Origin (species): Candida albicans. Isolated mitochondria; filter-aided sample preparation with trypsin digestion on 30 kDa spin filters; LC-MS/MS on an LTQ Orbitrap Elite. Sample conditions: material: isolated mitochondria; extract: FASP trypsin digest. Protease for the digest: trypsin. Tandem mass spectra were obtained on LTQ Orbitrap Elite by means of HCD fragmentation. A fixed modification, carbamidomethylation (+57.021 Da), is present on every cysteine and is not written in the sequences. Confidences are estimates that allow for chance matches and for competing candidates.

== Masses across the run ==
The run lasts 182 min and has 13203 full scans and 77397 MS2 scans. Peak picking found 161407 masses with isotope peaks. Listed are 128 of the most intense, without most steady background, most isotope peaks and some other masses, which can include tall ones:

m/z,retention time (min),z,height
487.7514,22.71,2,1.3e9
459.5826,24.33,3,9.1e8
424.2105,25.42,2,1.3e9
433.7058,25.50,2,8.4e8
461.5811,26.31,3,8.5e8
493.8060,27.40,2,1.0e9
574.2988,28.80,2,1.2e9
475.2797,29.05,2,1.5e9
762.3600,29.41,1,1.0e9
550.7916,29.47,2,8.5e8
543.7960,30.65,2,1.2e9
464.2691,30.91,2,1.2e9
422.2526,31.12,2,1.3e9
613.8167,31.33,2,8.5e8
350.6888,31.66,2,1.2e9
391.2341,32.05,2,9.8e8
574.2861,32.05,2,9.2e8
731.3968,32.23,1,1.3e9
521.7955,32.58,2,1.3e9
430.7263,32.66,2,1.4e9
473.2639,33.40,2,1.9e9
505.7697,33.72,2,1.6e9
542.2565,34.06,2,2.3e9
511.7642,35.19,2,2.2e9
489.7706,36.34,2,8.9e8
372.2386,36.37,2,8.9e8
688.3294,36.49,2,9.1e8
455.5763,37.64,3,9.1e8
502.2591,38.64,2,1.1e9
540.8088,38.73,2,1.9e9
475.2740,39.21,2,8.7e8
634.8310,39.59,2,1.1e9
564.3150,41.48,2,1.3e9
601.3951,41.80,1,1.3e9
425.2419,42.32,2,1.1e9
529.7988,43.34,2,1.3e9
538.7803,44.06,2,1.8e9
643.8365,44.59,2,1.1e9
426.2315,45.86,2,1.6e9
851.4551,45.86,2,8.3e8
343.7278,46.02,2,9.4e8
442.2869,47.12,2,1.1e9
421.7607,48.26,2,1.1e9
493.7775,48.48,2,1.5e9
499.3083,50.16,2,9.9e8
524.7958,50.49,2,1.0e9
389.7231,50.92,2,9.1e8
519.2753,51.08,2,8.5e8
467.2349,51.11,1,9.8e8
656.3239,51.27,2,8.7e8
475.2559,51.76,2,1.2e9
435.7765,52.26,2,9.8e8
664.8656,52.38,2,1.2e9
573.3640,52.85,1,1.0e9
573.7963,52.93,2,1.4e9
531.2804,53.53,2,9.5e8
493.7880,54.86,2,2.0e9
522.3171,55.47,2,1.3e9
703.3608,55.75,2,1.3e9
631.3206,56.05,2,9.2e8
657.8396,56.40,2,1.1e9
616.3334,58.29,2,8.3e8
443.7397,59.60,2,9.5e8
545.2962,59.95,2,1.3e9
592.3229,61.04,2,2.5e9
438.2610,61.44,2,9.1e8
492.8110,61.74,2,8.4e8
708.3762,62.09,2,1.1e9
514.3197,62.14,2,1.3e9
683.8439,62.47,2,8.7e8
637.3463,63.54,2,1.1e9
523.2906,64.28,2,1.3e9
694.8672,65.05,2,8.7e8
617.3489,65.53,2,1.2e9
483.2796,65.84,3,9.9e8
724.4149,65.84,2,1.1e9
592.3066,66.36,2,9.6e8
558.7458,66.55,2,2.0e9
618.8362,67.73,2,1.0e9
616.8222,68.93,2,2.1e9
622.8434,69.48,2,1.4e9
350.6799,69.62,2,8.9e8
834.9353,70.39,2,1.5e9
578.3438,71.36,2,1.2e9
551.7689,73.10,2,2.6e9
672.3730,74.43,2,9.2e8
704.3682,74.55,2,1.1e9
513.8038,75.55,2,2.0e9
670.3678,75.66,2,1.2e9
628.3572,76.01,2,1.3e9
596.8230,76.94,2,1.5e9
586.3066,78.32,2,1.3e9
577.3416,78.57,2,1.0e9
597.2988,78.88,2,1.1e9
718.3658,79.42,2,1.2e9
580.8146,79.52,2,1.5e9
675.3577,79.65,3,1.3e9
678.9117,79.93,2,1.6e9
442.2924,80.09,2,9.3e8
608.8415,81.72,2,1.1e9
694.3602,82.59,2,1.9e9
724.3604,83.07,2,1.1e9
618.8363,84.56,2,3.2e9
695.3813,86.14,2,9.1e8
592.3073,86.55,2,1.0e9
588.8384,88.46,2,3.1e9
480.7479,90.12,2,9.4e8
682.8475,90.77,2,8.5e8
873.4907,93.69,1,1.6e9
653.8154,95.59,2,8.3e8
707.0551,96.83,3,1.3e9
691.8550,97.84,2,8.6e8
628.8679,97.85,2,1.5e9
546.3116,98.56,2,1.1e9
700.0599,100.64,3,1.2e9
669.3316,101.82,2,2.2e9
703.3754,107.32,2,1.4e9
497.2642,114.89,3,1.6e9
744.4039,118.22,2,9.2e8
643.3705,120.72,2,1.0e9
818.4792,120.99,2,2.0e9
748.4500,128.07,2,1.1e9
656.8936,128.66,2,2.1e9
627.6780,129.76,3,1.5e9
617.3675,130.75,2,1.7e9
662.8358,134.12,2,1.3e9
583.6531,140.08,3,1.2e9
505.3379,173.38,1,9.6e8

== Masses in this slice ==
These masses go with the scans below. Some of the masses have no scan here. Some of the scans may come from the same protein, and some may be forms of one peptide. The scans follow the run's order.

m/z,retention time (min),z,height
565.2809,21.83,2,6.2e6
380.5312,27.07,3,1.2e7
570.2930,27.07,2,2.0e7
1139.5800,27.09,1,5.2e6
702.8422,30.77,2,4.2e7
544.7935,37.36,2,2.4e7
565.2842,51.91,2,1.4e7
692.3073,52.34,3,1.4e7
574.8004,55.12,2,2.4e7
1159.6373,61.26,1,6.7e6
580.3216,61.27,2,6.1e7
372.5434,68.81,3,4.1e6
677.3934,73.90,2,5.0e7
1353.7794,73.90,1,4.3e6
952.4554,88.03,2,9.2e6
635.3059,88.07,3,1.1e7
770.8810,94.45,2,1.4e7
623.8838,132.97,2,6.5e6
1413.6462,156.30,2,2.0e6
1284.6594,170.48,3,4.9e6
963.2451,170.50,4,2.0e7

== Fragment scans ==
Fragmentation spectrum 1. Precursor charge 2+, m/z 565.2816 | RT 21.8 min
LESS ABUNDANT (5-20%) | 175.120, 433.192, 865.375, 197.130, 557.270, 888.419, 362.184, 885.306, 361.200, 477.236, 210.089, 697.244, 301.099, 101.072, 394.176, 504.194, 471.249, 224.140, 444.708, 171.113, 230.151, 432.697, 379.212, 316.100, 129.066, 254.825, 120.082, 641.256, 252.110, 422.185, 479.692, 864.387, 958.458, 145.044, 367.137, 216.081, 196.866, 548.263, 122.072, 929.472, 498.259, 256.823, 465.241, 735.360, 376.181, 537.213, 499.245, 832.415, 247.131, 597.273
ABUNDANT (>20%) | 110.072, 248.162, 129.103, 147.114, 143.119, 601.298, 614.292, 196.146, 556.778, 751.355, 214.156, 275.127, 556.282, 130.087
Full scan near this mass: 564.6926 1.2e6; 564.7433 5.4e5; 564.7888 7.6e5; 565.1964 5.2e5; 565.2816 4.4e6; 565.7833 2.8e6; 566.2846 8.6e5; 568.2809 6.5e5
Hits:
* QLYSENFTK: 90%
Source protein: DUF1776-domain-containing protein (CAALFM_CR06620WA, A0A1D8PT92)
Assignments: {"a1": 101.072, "immonium F": 120.082, "y1-18": 129.103, "y1-17": 130.087, "y1": 147.114, "a2": 214.156, "b2-18": 224.140, "y2-18": 230.151, "y2": 248.162, "y7^2+": 444.708, "precursor-18^2+": 556.282, "precursor-18^2+ M+1": 556.778, "b7-18": 864.387, "b7-17": 865.375, "y7": 888.419}

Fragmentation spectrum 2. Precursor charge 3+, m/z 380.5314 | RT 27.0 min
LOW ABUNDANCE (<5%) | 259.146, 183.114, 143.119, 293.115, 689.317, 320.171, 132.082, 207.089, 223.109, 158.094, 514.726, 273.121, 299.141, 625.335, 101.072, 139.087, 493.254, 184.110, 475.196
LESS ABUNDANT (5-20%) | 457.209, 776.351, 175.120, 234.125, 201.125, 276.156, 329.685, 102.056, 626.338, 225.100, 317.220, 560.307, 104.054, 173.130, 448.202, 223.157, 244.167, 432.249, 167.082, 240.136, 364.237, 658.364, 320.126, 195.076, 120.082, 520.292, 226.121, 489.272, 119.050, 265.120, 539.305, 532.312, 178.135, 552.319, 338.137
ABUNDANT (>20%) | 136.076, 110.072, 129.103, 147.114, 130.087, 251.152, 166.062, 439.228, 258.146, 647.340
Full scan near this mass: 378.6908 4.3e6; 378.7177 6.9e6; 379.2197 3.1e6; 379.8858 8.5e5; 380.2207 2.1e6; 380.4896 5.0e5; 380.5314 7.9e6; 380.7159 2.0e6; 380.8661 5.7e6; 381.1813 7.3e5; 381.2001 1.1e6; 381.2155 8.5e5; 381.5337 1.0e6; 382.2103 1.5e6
Hits:
* IIHSSYYEK: 99%
Source protein: DUF1776-domain-containing protein (CAALFM_CR06620WA, A0A1D8PT92)
Assignments: {"immonium E": 102.056, "immonium H": 110.072, "y1-18": 129.103, "y1-17": 130.087, "immonium Y": 136.076, "y1": 147.114, "int(HS-18)": 207.089, "int(IH-28)": 223.157, "int(HS)": 225.100, "int(IH)": 251.152, "y2-18": 258.146, "int(YE-28)": 265.120, "y2": 276.156, "int(YE)": 293.115, "int(SSY-18)": 320.126, "int(SSY)": 338.137, "b3": 364.237, "y7-18^2+": 448.202, "y7^2+": 457.209, "int(HSSY)": 475.196, "b5-18": 520.292, "y5": 689.317, "y6": 776.351}

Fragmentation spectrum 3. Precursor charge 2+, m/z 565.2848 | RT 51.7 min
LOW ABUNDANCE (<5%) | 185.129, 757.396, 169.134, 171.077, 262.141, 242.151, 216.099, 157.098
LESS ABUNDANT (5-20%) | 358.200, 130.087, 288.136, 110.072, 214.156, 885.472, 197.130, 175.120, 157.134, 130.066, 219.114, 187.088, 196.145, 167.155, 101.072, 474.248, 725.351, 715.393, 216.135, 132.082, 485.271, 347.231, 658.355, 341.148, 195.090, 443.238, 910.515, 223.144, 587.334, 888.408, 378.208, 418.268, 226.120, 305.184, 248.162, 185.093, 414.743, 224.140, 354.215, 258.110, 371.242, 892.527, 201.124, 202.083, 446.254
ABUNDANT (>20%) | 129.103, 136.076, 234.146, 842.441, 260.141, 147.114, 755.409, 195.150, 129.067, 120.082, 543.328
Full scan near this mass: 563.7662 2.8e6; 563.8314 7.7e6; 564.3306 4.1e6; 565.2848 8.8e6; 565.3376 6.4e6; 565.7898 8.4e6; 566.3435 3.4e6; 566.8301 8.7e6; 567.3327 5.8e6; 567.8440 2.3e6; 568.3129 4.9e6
The same precursor as scan 1, but 30 min later. Shared peaks include that scan's y1, y2 and y7.
Hits:
* QLYSENFTK: 99%
Source protein: DUF1776-domain-containing protein (CAALFM_CR06620WA, A0A1D8PT92)
Assignments: {"a1": 101.072, "immonium F": 120.082, "y1-18": 129.103, "y1-17": 130.087, "immonium Y": 136.076, "y1": 147.114, "a2": 214.156, "b2-18": 224.140, "b2": 242.151, "y2": 248.162, "y3-17": 378.208, "y6": 725.351, "y7": 888.408}

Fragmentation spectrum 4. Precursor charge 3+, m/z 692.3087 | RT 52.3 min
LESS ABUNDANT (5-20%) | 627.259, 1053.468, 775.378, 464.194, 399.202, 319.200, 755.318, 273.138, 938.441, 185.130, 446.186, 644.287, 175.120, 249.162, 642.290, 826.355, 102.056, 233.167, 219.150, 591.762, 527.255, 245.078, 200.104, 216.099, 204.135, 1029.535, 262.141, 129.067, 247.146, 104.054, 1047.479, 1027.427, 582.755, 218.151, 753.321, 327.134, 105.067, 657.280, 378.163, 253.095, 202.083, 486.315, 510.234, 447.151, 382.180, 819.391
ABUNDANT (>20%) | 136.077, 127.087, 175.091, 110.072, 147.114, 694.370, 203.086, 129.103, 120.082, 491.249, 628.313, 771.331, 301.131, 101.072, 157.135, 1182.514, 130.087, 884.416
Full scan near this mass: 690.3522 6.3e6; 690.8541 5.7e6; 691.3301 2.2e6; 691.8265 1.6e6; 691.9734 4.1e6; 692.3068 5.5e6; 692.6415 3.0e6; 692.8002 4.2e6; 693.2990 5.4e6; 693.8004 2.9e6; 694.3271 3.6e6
Hits:
* HYYYQASNYLEDQHDK at M+1: 99%
Source protein: DUF1776-domain-containing protein (CAALFM_CR06620WA, A0A1D8PT92)
Assignments: {"immonium Q": 101.072, "immonium E": 102.056, "immonium H": 110.072, "y1-18": 129.103, "y1-17": 130.087, "immonium Y": 136.077, "y1": 147.114, "y3^2+": 200.104, "int(SN)": 202.083, "int(ED)": 245.078, "int(HD)": 253.095, "y2": 262.141, "a2": 273.138, "b2": 301.131, "int(YY)": 327.134, "b5^2+": 378.163, "y3": 399.202, "b3-18": 446.186, "b3": 464.194, "y4-17": 510.234, "y4": 527.255, "b4": 627.259, "y5": 642.290, "y6-18": 753.321, "b5": 755.318, "y6": 771.331, "b6": 826.355, "y7": 884.416, "b8": 1027.427, "y8": 1047.479}

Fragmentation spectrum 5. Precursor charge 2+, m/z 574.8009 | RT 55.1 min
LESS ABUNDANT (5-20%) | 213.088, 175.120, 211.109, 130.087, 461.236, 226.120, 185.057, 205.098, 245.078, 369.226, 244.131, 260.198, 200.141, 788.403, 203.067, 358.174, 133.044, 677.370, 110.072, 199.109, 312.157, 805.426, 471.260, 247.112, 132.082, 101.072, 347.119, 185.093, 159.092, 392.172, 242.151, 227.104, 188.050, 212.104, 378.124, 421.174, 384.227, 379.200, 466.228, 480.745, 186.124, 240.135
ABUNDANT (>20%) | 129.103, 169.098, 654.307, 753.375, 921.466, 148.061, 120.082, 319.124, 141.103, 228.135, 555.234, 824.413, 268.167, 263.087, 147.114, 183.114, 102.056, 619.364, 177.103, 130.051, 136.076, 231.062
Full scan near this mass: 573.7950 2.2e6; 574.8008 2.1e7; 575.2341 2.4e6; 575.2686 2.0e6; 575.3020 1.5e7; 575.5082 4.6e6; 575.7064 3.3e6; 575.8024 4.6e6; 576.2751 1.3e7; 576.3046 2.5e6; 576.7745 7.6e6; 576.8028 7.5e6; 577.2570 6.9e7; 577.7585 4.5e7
Hits:
* LNPAVVYCGR: 99%
Source protein: DUF1776-domain-containing protein (CAALFM_CR06620WA, A0A1D8PT92)
Assignments: {"immonium C(cam)": 133.044, "immonium Y": 136.076, "y1": 175.120, "a2": 200.141, "b2-17": 211.109, "b2": 228.135, "int(PAV)": 268.167, "b4-17": 379.200, "y3": 392.172, "y8^2+": 461.236, "y4": 555.234, "y5": 654.307, "y6": 753.375, "y7": 824.413, "y8": 921.466}

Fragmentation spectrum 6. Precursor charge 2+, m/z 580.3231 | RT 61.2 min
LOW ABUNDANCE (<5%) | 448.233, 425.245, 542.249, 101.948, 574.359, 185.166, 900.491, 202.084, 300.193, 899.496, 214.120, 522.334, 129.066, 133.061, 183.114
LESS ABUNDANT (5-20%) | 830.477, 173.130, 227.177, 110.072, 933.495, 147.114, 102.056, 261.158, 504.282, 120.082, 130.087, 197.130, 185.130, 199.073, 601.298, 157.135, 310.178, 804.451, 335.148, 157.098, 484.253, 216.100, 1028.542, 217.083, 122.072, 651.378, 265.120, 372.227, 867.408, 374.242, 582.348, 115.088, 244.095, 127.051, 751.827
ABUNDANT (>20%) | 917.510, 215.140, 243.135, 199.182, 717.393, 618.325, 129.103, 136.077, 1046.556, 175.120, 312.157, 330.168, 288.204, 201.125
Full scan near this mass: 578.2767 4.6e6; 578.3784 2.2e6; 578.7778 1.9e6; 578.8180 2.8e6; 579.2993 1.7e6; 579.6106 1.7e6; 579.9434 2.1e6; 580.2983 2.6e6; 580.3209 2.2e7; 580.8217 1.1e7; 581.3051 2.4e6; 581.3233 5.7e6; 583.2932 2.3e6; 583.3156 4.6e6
Hits:
* IESLVNSEIR: 99%
Source protein: DUF1776-domain-containing protein (CAALFM_CR06620WA, A0A1D8PT92)
Assignments: {"immonium E": 102.056, "int(SL-28)": 173.130, "y1": 175.120, "int(SL-18)": 183.114, "int(ES-18)": 199.073, "int(SL)": 201.125, "int(NS)": 202.084, "int(VN)": 214.120, "a2": 215.140, "int(ES)": 217.083, "b2": 243.135, "y2": 288.204, "int(SLV)": 300.193, "b3-18": 312.157, "b3": 330.168, "b4-18": 425.245, "y4": 504.282, "y5-17": 601.298, "y5": 618.325, "y6": 717.393, "y7": 830.477, "y8-18": 899.496, "y8-17": 900.491, "y8": 917.510, "y9-18": 1028.542, "y9": 1046.556}

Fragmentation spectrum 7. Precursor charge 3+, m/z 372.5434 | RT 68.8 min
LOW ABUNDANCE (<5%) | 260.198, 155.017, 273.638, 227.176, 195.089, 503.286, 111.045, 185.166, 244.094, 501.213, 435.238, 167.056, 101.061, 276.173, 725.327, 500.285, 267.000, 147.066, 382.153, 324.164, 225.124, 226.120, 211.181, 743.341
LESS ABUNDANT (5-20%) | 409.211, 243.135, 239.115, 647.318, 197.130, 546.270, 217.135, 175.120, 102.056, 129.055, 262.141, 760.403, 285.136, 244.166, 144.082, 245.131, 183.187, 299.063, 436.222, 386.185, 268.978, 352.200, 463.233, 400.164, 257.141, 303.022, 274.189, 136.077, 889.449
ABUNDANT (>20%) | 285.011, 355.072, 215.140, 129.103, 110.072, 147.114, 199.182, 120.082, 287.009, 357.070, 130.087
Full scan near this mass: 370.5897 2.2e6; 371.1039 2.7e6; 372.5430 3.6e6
Hits:
* LLELTHFDK: 99%
Source protein: DUF1776-domain-containing protein (CAALFM_CR06620WA, A0A1D8PT92)
Assignments: {"immonium E": 102.056, "immonium H": 110.072, "immonium F": 120.082, "y1-18": 129.103, "y1-17": 130.087, "y1": 147.114, "a2": 199.182, "b2": 227.176, "y2": 262.141, "y4^2+": 273.638, "y5^2+": 324.164, "int(LTH)": 352.200, "int(THF)": 386.185, "int(HFD)": 400.164, "y3": 409.211, "y7-18^2+": 436.222, "int(THFD)": 501.213, "y4": 546.270, "y5": 647.318, "y6": 760.403, "y7": 889.449}

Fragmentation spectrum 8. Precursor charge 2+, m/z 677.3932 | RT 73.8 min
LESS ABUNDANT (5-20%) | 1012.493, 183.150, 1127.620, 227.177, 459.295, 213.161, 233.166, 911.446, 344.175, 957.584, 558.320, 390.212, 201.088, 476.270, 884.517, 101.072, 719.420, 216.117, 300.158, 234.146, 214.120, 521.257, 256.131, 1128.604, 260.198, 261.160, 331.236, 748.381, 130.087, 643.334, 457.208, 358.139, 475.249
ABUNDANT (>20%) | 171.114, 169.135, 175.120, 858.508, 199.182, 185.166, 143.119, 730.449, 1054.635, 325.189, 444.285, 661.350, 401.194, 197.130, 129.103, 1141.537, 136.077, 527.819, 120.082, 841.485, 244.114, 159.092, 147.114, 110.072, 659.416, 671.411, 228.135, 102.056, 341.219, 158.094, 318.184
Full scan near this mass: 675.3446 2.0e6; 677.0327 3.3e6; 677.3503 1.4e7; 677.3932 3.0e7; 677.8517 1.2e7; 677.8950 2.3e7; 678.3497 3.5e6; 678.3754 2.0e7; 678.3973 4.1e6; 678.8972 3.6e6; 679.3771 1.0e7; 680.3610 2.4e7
Hits:
* VAEPVQATVQALK: 99%
Source protein: DUF1776-domain-containing protein (CAALFM_CR06620WA, A0A1D8PT92)
Assignments: {"immonium Q": 101.072, "immonium E": 102.056, "y1-18": 129.103, "y1-17": 130.087, "a2": 143.119, "y1": 147.114, "b2": 171.114, "y2": 260.198, "b3": 300.158, "int(PVQ)": 325.189, "y3": 331.236, "y4": 459.295, "y10^2+": 527.819, "y6": 659.416, "y7": 730.449, "y8-17": 841.485, "y8": 858.508, "y9": 957.584, "y10": 1054.635}
Another precursor seems to contribute: VIETYNLMSQR [z=2] - y1 175.120, b2 213.161, y3 390.212, y4 521.257, y6 748.381, y7 911.446, y8 1012.493, y9 1141.537

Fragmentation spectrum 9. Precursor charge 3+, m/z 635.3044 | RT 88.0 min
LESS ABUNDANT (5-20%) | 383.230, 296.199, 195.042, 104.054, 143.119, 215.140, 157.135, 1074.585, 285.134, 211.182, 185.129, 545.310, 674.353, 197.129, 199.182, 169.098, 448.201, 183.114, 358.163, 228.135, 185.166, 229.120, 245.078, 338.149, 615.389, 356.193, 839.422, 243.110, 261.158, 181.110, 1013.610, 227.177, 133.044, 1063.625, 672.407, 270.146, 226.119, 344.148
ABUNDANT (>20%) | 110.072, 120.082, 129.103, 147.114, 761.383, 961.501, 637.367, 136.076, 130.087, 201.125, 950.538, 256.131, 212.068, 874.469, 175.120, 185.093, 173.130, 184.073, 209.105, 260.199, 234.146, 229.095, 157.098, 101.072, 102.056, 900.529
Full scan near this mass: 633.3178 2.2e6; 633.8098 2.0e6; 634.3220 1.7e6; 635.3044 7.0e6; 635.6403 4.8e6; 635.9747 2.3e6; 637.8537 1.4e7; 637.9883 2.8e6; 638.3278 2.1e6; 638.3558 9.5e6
Hits:
* NNNMDDHISTFNQILK: 90%
Source protein: DUF1776-domain-containing protein (CAALFM_CR06620WA, A0A1D8PT92)
Assignments: {"immonium Q": 101.072, "immonium M": 104.054, "immonium H": 110.072, "immonium F": 120.082, "y1-18": 129.103, "y1-17": 130.087, "y1": 147.114, "b2-17": 212.068, "b2": 229.095, "y2": 260.199, "int(NQI)": 356.193, "y5": 615.389, "y8": 950.538, "y9": 1063.625}

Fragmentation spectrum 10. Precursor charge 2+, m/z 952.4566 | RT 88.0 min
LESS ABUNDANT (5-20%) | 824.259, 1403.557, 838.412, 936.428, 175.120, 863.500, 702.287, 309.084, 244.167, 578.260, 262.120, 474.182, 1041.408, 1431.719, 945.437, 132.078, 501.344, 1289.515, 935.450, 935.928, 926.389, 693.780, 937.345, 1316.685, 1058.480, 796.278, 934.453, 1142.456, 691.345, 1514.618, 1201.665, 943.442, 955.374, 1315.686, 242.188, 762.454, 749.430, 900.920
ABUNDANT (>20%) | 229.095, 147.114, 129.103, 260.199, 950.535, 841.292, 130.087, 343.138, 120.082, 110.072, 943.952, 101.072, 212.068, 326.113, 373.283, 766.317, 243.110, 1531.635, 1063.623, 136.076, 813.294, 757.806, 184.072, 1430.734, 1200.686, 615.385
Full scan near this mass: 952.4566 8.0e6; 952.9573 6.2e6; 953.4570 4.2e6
Same neutral mass as scan 9, in a different charge state and at about the same time. Shared peaks include that scan's b2, y1, y2, y5, y8 and y9.
Hits:
* NNNMDDHISTFNQILK: 99%
Source protein: DUF1776-domain-containing protein (CAALFM_CR06620WA, A0A1D8PT92)
Assignments: {"immonium Q": 101.072, "immonium H": 110.072, "immonium F": 120.082, "y1-18": 129.103, "y1-17": 130.087, "y1": 147.114, "b2-17": 212.068, "b2": 229.095, "y2-18": 242.188, "int(NQ)": 243.110, "y2": 260.199, "int(FN)": 262.120, "b3-17": 326.113, "b3": 343.138, "y3": 373.283, "b4": 474.182, "y4": 501.344, "y5": 615.385, "b12-17^2+": 693.780, "b12^2+": 702.287, "b13-17^2+": 757.806, "y6": 762.454, "b13^2+": 766.317, "a7": 813.294, "b7-17": 824.259, "y14^2+": 838.412, "b7": 841.292, "y7": 863.500, "b8-17": 937.345, "precursor-18^2+": 943.442, "precursor-17^2+": 943.952, "y8": 950.535, "b9": 1041.408, "y9": 1063.623, "b10": 1142.456, "y10": 1200.686, "b11": 1289.515, "b12": 1403.557, "y12": 1430.734, "b13-17": 1514.618, "b13": 1531.635}

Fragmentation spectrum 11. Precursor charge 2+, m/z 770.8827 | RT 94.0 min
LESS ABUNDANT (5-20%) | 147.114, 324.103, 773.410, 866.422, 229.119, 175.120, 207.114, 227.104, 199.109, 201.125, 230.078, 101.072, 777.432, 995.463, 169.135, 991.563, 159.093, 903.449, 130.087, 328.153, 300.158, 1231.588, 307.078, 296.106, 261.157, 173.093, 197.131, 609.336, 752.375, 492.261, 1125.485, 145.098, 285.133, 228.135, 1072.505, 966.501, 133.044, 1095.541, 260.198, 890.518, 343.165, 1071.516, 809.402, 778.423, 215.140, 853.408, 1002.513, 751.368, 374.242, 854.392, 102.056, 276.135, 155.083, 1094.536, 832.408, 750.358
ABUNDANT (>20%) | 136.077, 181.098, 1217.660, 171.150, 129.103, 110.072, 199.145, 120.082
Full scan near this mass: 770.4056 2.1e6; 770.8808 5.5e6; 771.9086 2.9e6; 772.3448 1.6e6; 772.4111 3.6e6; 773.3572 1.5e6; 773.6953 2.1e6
Hits:
* YCPETLFQQNLK: 99%
Source protein: DUF1776-domain-containing protein (CAALFM_CR06620WA, A0A1D8PT92)
Assignments: {"immonium Q": 101.072, "immonium E": 102.056, "immonium F": 120.082, "y1-18": 129.103, "y1-17": 130.087, "immonium C(cam)": 133.044, "immonium Y": 136.077, "y1": 147.114, "y2": 260.198, "a2": 296.106, "b2": 324.103, "int(PET)": 328.153, "y3": 374.242, "y10^2+": 609.336, "y6": 777.432, "y7": 890.518, "y8": 991.563, "y10": 1217.660}

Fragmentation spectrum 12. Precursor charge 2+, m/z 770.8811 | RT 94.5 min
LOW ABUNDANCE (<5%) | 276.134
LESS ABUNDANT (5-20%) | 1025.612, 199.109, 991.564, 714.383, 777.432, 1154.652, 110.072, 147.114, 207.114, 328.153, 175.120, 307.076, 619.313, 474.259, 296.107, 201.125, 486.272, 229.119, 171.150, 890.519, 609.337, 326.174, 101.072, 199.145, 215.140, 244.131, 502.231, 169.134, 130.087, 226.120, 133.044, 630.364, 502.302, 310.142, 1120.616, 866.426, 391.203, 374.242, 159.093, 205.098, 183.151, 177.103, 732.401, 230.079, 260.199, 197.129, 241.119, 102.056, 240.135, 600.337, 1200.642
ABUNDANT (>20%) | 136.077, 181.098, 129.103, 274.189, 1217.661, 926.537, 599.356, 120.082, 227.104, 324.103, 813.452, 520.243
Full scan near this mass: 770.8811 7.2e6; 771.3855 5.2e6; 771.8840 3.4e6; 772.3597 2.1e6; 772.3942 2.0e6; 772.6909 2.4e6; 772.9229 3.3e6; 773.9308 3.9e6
The same precursor as scan 11. Shared peaks include that scan's y1, y2, y3, y6, y7, y8, y10 and y10^2+.
Hits:
* YCPETLFQQNLK: 99%
Source protein: DUF1776-domain-containing protein (CAALFM_CR06620WA, A0A1D8PT92)
Assignments: {"immonium Q": 101.072, "immonium E": 102.056, "immonium F": 120.082, "y1-18": 129.103, "y1-17": 130.087, "immonium C(cam)": 133.044, "immonium Y": 136.077, "y1": 147.114, "y2": 260.199, "a2": 296.107, "int(PET-18)": 310.142, "b2": 324.103, "int(PET)": 328.153, "y3": 374.242, "y4": 502.302, "y10-18^2+": 600.337, "y10^2+": 609.337, "y5": 630.364, "y6": 777.432, "y7": 890.519, "y8": 991.564, "y9": 1120.616, "y10-17": 1200.642, "y10": 1217.661}

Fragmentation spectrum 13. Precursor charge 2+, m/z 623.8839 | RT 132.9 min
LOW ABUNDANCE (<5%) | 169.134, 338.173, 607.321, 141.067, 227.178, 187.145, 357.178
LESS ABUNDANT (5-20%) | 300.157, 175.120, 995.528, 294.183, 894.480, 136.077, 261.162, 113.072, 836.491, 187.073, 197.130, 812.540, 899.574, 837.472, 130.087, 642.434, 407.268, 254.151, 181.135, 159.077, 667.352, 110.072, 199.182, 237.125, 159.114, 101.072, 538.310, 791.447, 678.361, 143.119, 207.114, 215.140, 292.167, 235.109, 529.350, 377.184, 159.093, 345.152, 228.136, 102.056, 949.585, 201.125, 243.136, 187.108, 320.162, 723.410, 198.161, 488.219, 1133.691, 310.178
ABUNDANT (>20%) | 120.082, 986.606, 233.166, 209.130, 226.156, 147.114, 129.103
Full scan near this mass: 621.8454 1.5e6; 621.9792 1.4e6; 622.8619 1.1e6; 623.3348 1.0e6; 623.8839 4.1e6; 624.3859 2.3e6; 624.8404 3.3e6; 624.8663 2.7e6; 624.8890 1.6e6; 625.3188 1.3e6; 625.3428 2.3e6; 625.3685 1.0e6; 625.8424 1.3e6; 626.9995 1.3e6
Hits:
* LFSSGLIQLIR: 99%
Source protein: DUF1776-domain-containing protein (CAALFM_CR06620WA, A0A1D8PT92)
Assignments: {"immonium Q": 101.072, "immonium F": 120.082, "y1": 175.120, "a2": 233.166, "b2": 261.162, "y4": 529.350, "y5": 642.434, "y7": 812.540, "y8": 899.574, "y9": 986.606}

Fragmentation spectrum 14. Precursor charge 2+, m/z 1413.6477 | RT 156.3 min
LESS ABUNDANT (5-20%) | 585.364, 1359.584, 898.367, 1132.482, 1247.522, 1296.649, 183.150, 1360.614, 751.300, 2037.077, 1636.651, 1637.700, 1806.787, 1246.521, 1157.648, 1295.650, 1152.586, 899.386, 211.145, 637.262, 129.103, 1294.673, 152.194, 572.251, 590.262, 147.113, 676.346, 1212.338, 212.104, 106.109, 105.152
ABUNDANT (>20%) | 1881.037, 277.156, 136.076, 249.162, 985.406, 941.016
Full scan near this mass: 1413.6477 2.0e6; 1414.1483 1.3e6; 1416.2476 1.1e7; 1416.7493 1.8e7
Hits:
* YIESNPISDGINYLNFSFNCNESK at M+1: 85%
* anything else: 15%
Source protein: DUF1776-domain-containing protein (CAALFM_CR06620WA, A0A1D8PT92)
Assignments: {"y1-18": 129.103, "immonium Y": 136.076, "y1": 147.113, "a2": 249.162, "b2": 277.156, "y5": 637.262, "y6": 751.300, "y7": 898.367, "y8": 985.406, "y9": 1132.482, "y10": 1246.521, "y10 M+1": 1247.522, "y11": 1359.584, "y15": 1806.787}

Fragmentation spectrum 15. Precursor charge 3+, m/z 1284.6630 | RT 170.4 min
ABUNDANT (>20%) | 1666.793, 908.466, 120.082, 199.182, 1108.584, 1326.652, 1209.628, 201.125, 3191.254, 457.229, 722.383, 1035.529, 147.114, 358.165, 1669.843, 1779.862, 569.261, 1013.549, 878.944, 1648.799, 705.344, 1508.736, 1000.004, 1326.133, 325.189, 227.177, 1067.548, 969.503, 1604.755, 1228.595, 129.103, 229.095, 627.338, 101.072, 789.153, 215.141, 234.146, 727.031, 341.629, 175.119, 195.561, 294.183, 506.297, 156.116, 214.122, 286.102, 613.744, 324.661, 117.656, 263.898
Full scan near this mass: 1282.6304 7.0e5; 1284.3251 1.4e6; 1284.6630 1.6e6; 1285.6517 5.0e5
Hits:
* LLELTHFDKDIQSESLEALGTNNATSIWNNLFSK at M+3: 90%
Source protein: DUF1776-domain-containing protein (CAALFM_CR06620WA, A0A1D8PT92)
Assignments: {"immonium Q": 101.072, "immonium F": 120.082, "y1-18": 129.103, "y1": 147.114, "a2": 199.182, "int(SL)": 201.125, "int(LT)": 215.141, "b2": 227.177, "int(NN)": 229.095, "y2": 234.146, "y6": 722.383, "b15^2+": 878.944, "y7": 908.466, "b8": 969.503, "b17^2+": 1000.004, "b18^2+": 1035.529, "y9": 1108.584, "y10": 1209.628, "y13": 1508.736, "y15-18": 1648.799, "y15": 1666.793, "b14": 1669.843}

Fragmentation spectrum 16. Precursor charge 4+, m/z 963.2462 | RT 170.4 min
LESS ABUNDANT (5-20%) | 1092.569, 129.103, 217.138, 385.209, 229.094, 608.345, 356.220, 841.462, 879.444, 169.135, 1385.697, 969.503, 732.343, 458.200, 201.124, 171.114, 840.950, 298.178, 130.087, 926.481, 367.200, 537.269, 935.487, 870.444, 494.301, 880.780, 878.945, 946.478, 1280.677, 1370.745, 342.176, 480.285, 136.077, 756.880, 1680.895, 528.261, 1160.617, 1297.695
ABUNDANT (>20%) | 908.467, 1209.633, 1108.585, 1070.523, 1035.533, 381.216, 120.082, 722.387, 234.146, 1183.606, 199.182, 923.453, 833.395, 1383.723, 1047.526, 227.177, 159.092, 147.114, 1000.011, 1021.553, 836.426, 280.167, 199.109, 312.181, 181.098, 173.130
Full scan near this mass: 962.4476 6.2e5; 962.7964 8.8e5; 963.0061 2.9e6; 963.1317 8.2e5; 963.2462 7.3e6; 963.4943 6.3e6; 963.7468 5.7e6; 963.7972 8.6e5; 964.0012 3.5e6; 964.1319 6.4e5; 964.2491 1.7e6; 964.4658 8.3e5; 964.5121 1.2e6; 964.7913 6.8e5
Hits:
* LLELTHFDKDIQSESLEALGTNNATSIWNNLFSK at M+1: 90%
* LLELTHFDKDIQSESLEALGTN[+0.9840]NATSIWNNLFSK: 5%
A deamidated peptide is hard to tell from a heavier isotope of the unmodified one.
Source protein: DUF1776-domain-containing protein (CAALFM_CR06620WA, A0A1D8PT92)
Assignments (top candidate): {"immonium F": 120.082, "y1-18": 129.103, "y1-17": 130.087, "y1": 147.114, "immonium W": 159.092, "int(LG)": 171.114, "int(SL-28)": 173.130, "a2": 199.182, "int(SL)": 201.124, "b2": 227.177, "int(NN)": 229.094, "y2": 234.146, "b3": 356.220, "y3": 381.216, "y4": 494.301, "int(HFDK)": 528.261, "y5": 608.345, "y6": 722.387, "b15^2+": 878.945, "b15^2+ M+1": 879.444, "b24^3+": 880.780, "y7": 908.467, "b16-18^2+": 926.481, "b16^2+": 935.487, "b8": 969.503, "b17^2+": 1000.011, "y8": 1021.553, "b18^2+": 1035.533, "y9": 1108.585, "y10": 1209.633, "y11": 1280.677}

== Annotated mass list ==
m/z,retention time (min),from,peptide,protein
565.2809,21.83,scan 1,QLYSENFTK,DUF1776-domain-containing protein (A0A1D8PT92)
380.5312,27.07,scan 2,IIHSSYYEK,DUF1776-domain-containing protein (A0A1D8PT92)
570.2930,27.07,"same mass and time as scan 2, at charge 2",IIHSSYYEK,DUF1776-domain-containing protein (A0A1D8PT92)
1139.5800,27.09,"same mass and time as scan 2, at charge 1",IIHSSYYEK,DUF1776-domain-containing protein (A0A1D8PT92)
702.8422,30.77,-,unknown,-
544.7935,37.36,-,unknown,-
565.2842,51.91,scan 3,QLYSENFTK,DUF1776-domain-containing protein (A0A1D8PT92)
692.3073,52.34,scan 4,HYYYQASNYLEDQHDK at M+1,DUF1776-domain-containing protein (A0A1D8PT92)
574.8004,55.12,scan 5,LNPAVVYCGR,DUF1776-domain-containing protein (A0A1D8PT92)
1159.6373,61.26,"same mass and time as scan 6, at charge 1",IESLVNSEIR,DUF1776-domain-containing protein (A0A1D8PT92)
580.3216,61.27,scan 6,IESLVNSEIR,DUF1776-domain-containing protein (A0A1D8PT92)
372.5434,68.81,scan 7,LLELTHFDK,DUF1776-domain-containing protein (A0A1D8PT92)
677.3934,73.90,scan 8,VAEPVQATVQALK,DUF1776-domain-containing protein (A0A1D8PT92)
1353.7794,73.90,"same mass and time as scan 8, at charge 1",VAEPVQATVQALK,DUF1776-domain-containing protein (A0A1D8PT92)
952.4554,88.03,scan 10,NNNMDDHISTFNQILK,DUF1776-domain-containing protein (A0A1D8PT92)
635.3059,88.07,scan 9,NNNMDDHISTFNQILK,DUF1776-domain-containing protein (A0A1D8PT92)
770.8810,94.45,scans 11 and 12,YCPETLFQQNLK,DUF1776-domain-containing protein (A0A1D8PT92)
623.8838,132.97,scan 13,LFSSGLIQLIR,DUF1776-domain-containing protein (A0A1D8PT92)
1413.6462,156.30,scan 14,YIESNPISDGINYLNFSFNCNESK at M+1,DUF1776-domain-containing protein (A0A1D8PT92)
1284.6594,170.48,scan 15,LLELTHFDKDIQSESLEALGTNNATSIWNNLFSK at M+3,DUF1776-domain-containing protein (A0A1D8PT92)
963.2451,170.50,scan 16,LLELTHFDKDIQSESLEALGTNNATSIWNNLFSK at M+1,DUF1776-domain-containing protein (A0A1D8PT92)

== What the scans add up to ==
- Scans 1, 2, 3, 4, 5, 6, 7, 8, 9, 10, 11, 12, 13, 14, 15 and 16: 12 peptides of DUF1776-domain-containing protein (CAALFM_CR06620WA, A0A1D8PT92). These scans cover residues 2-73, 170-193, 195-210, 263-273, 295-306, 344-353, 361-369 and 417-426 of its 448 residues.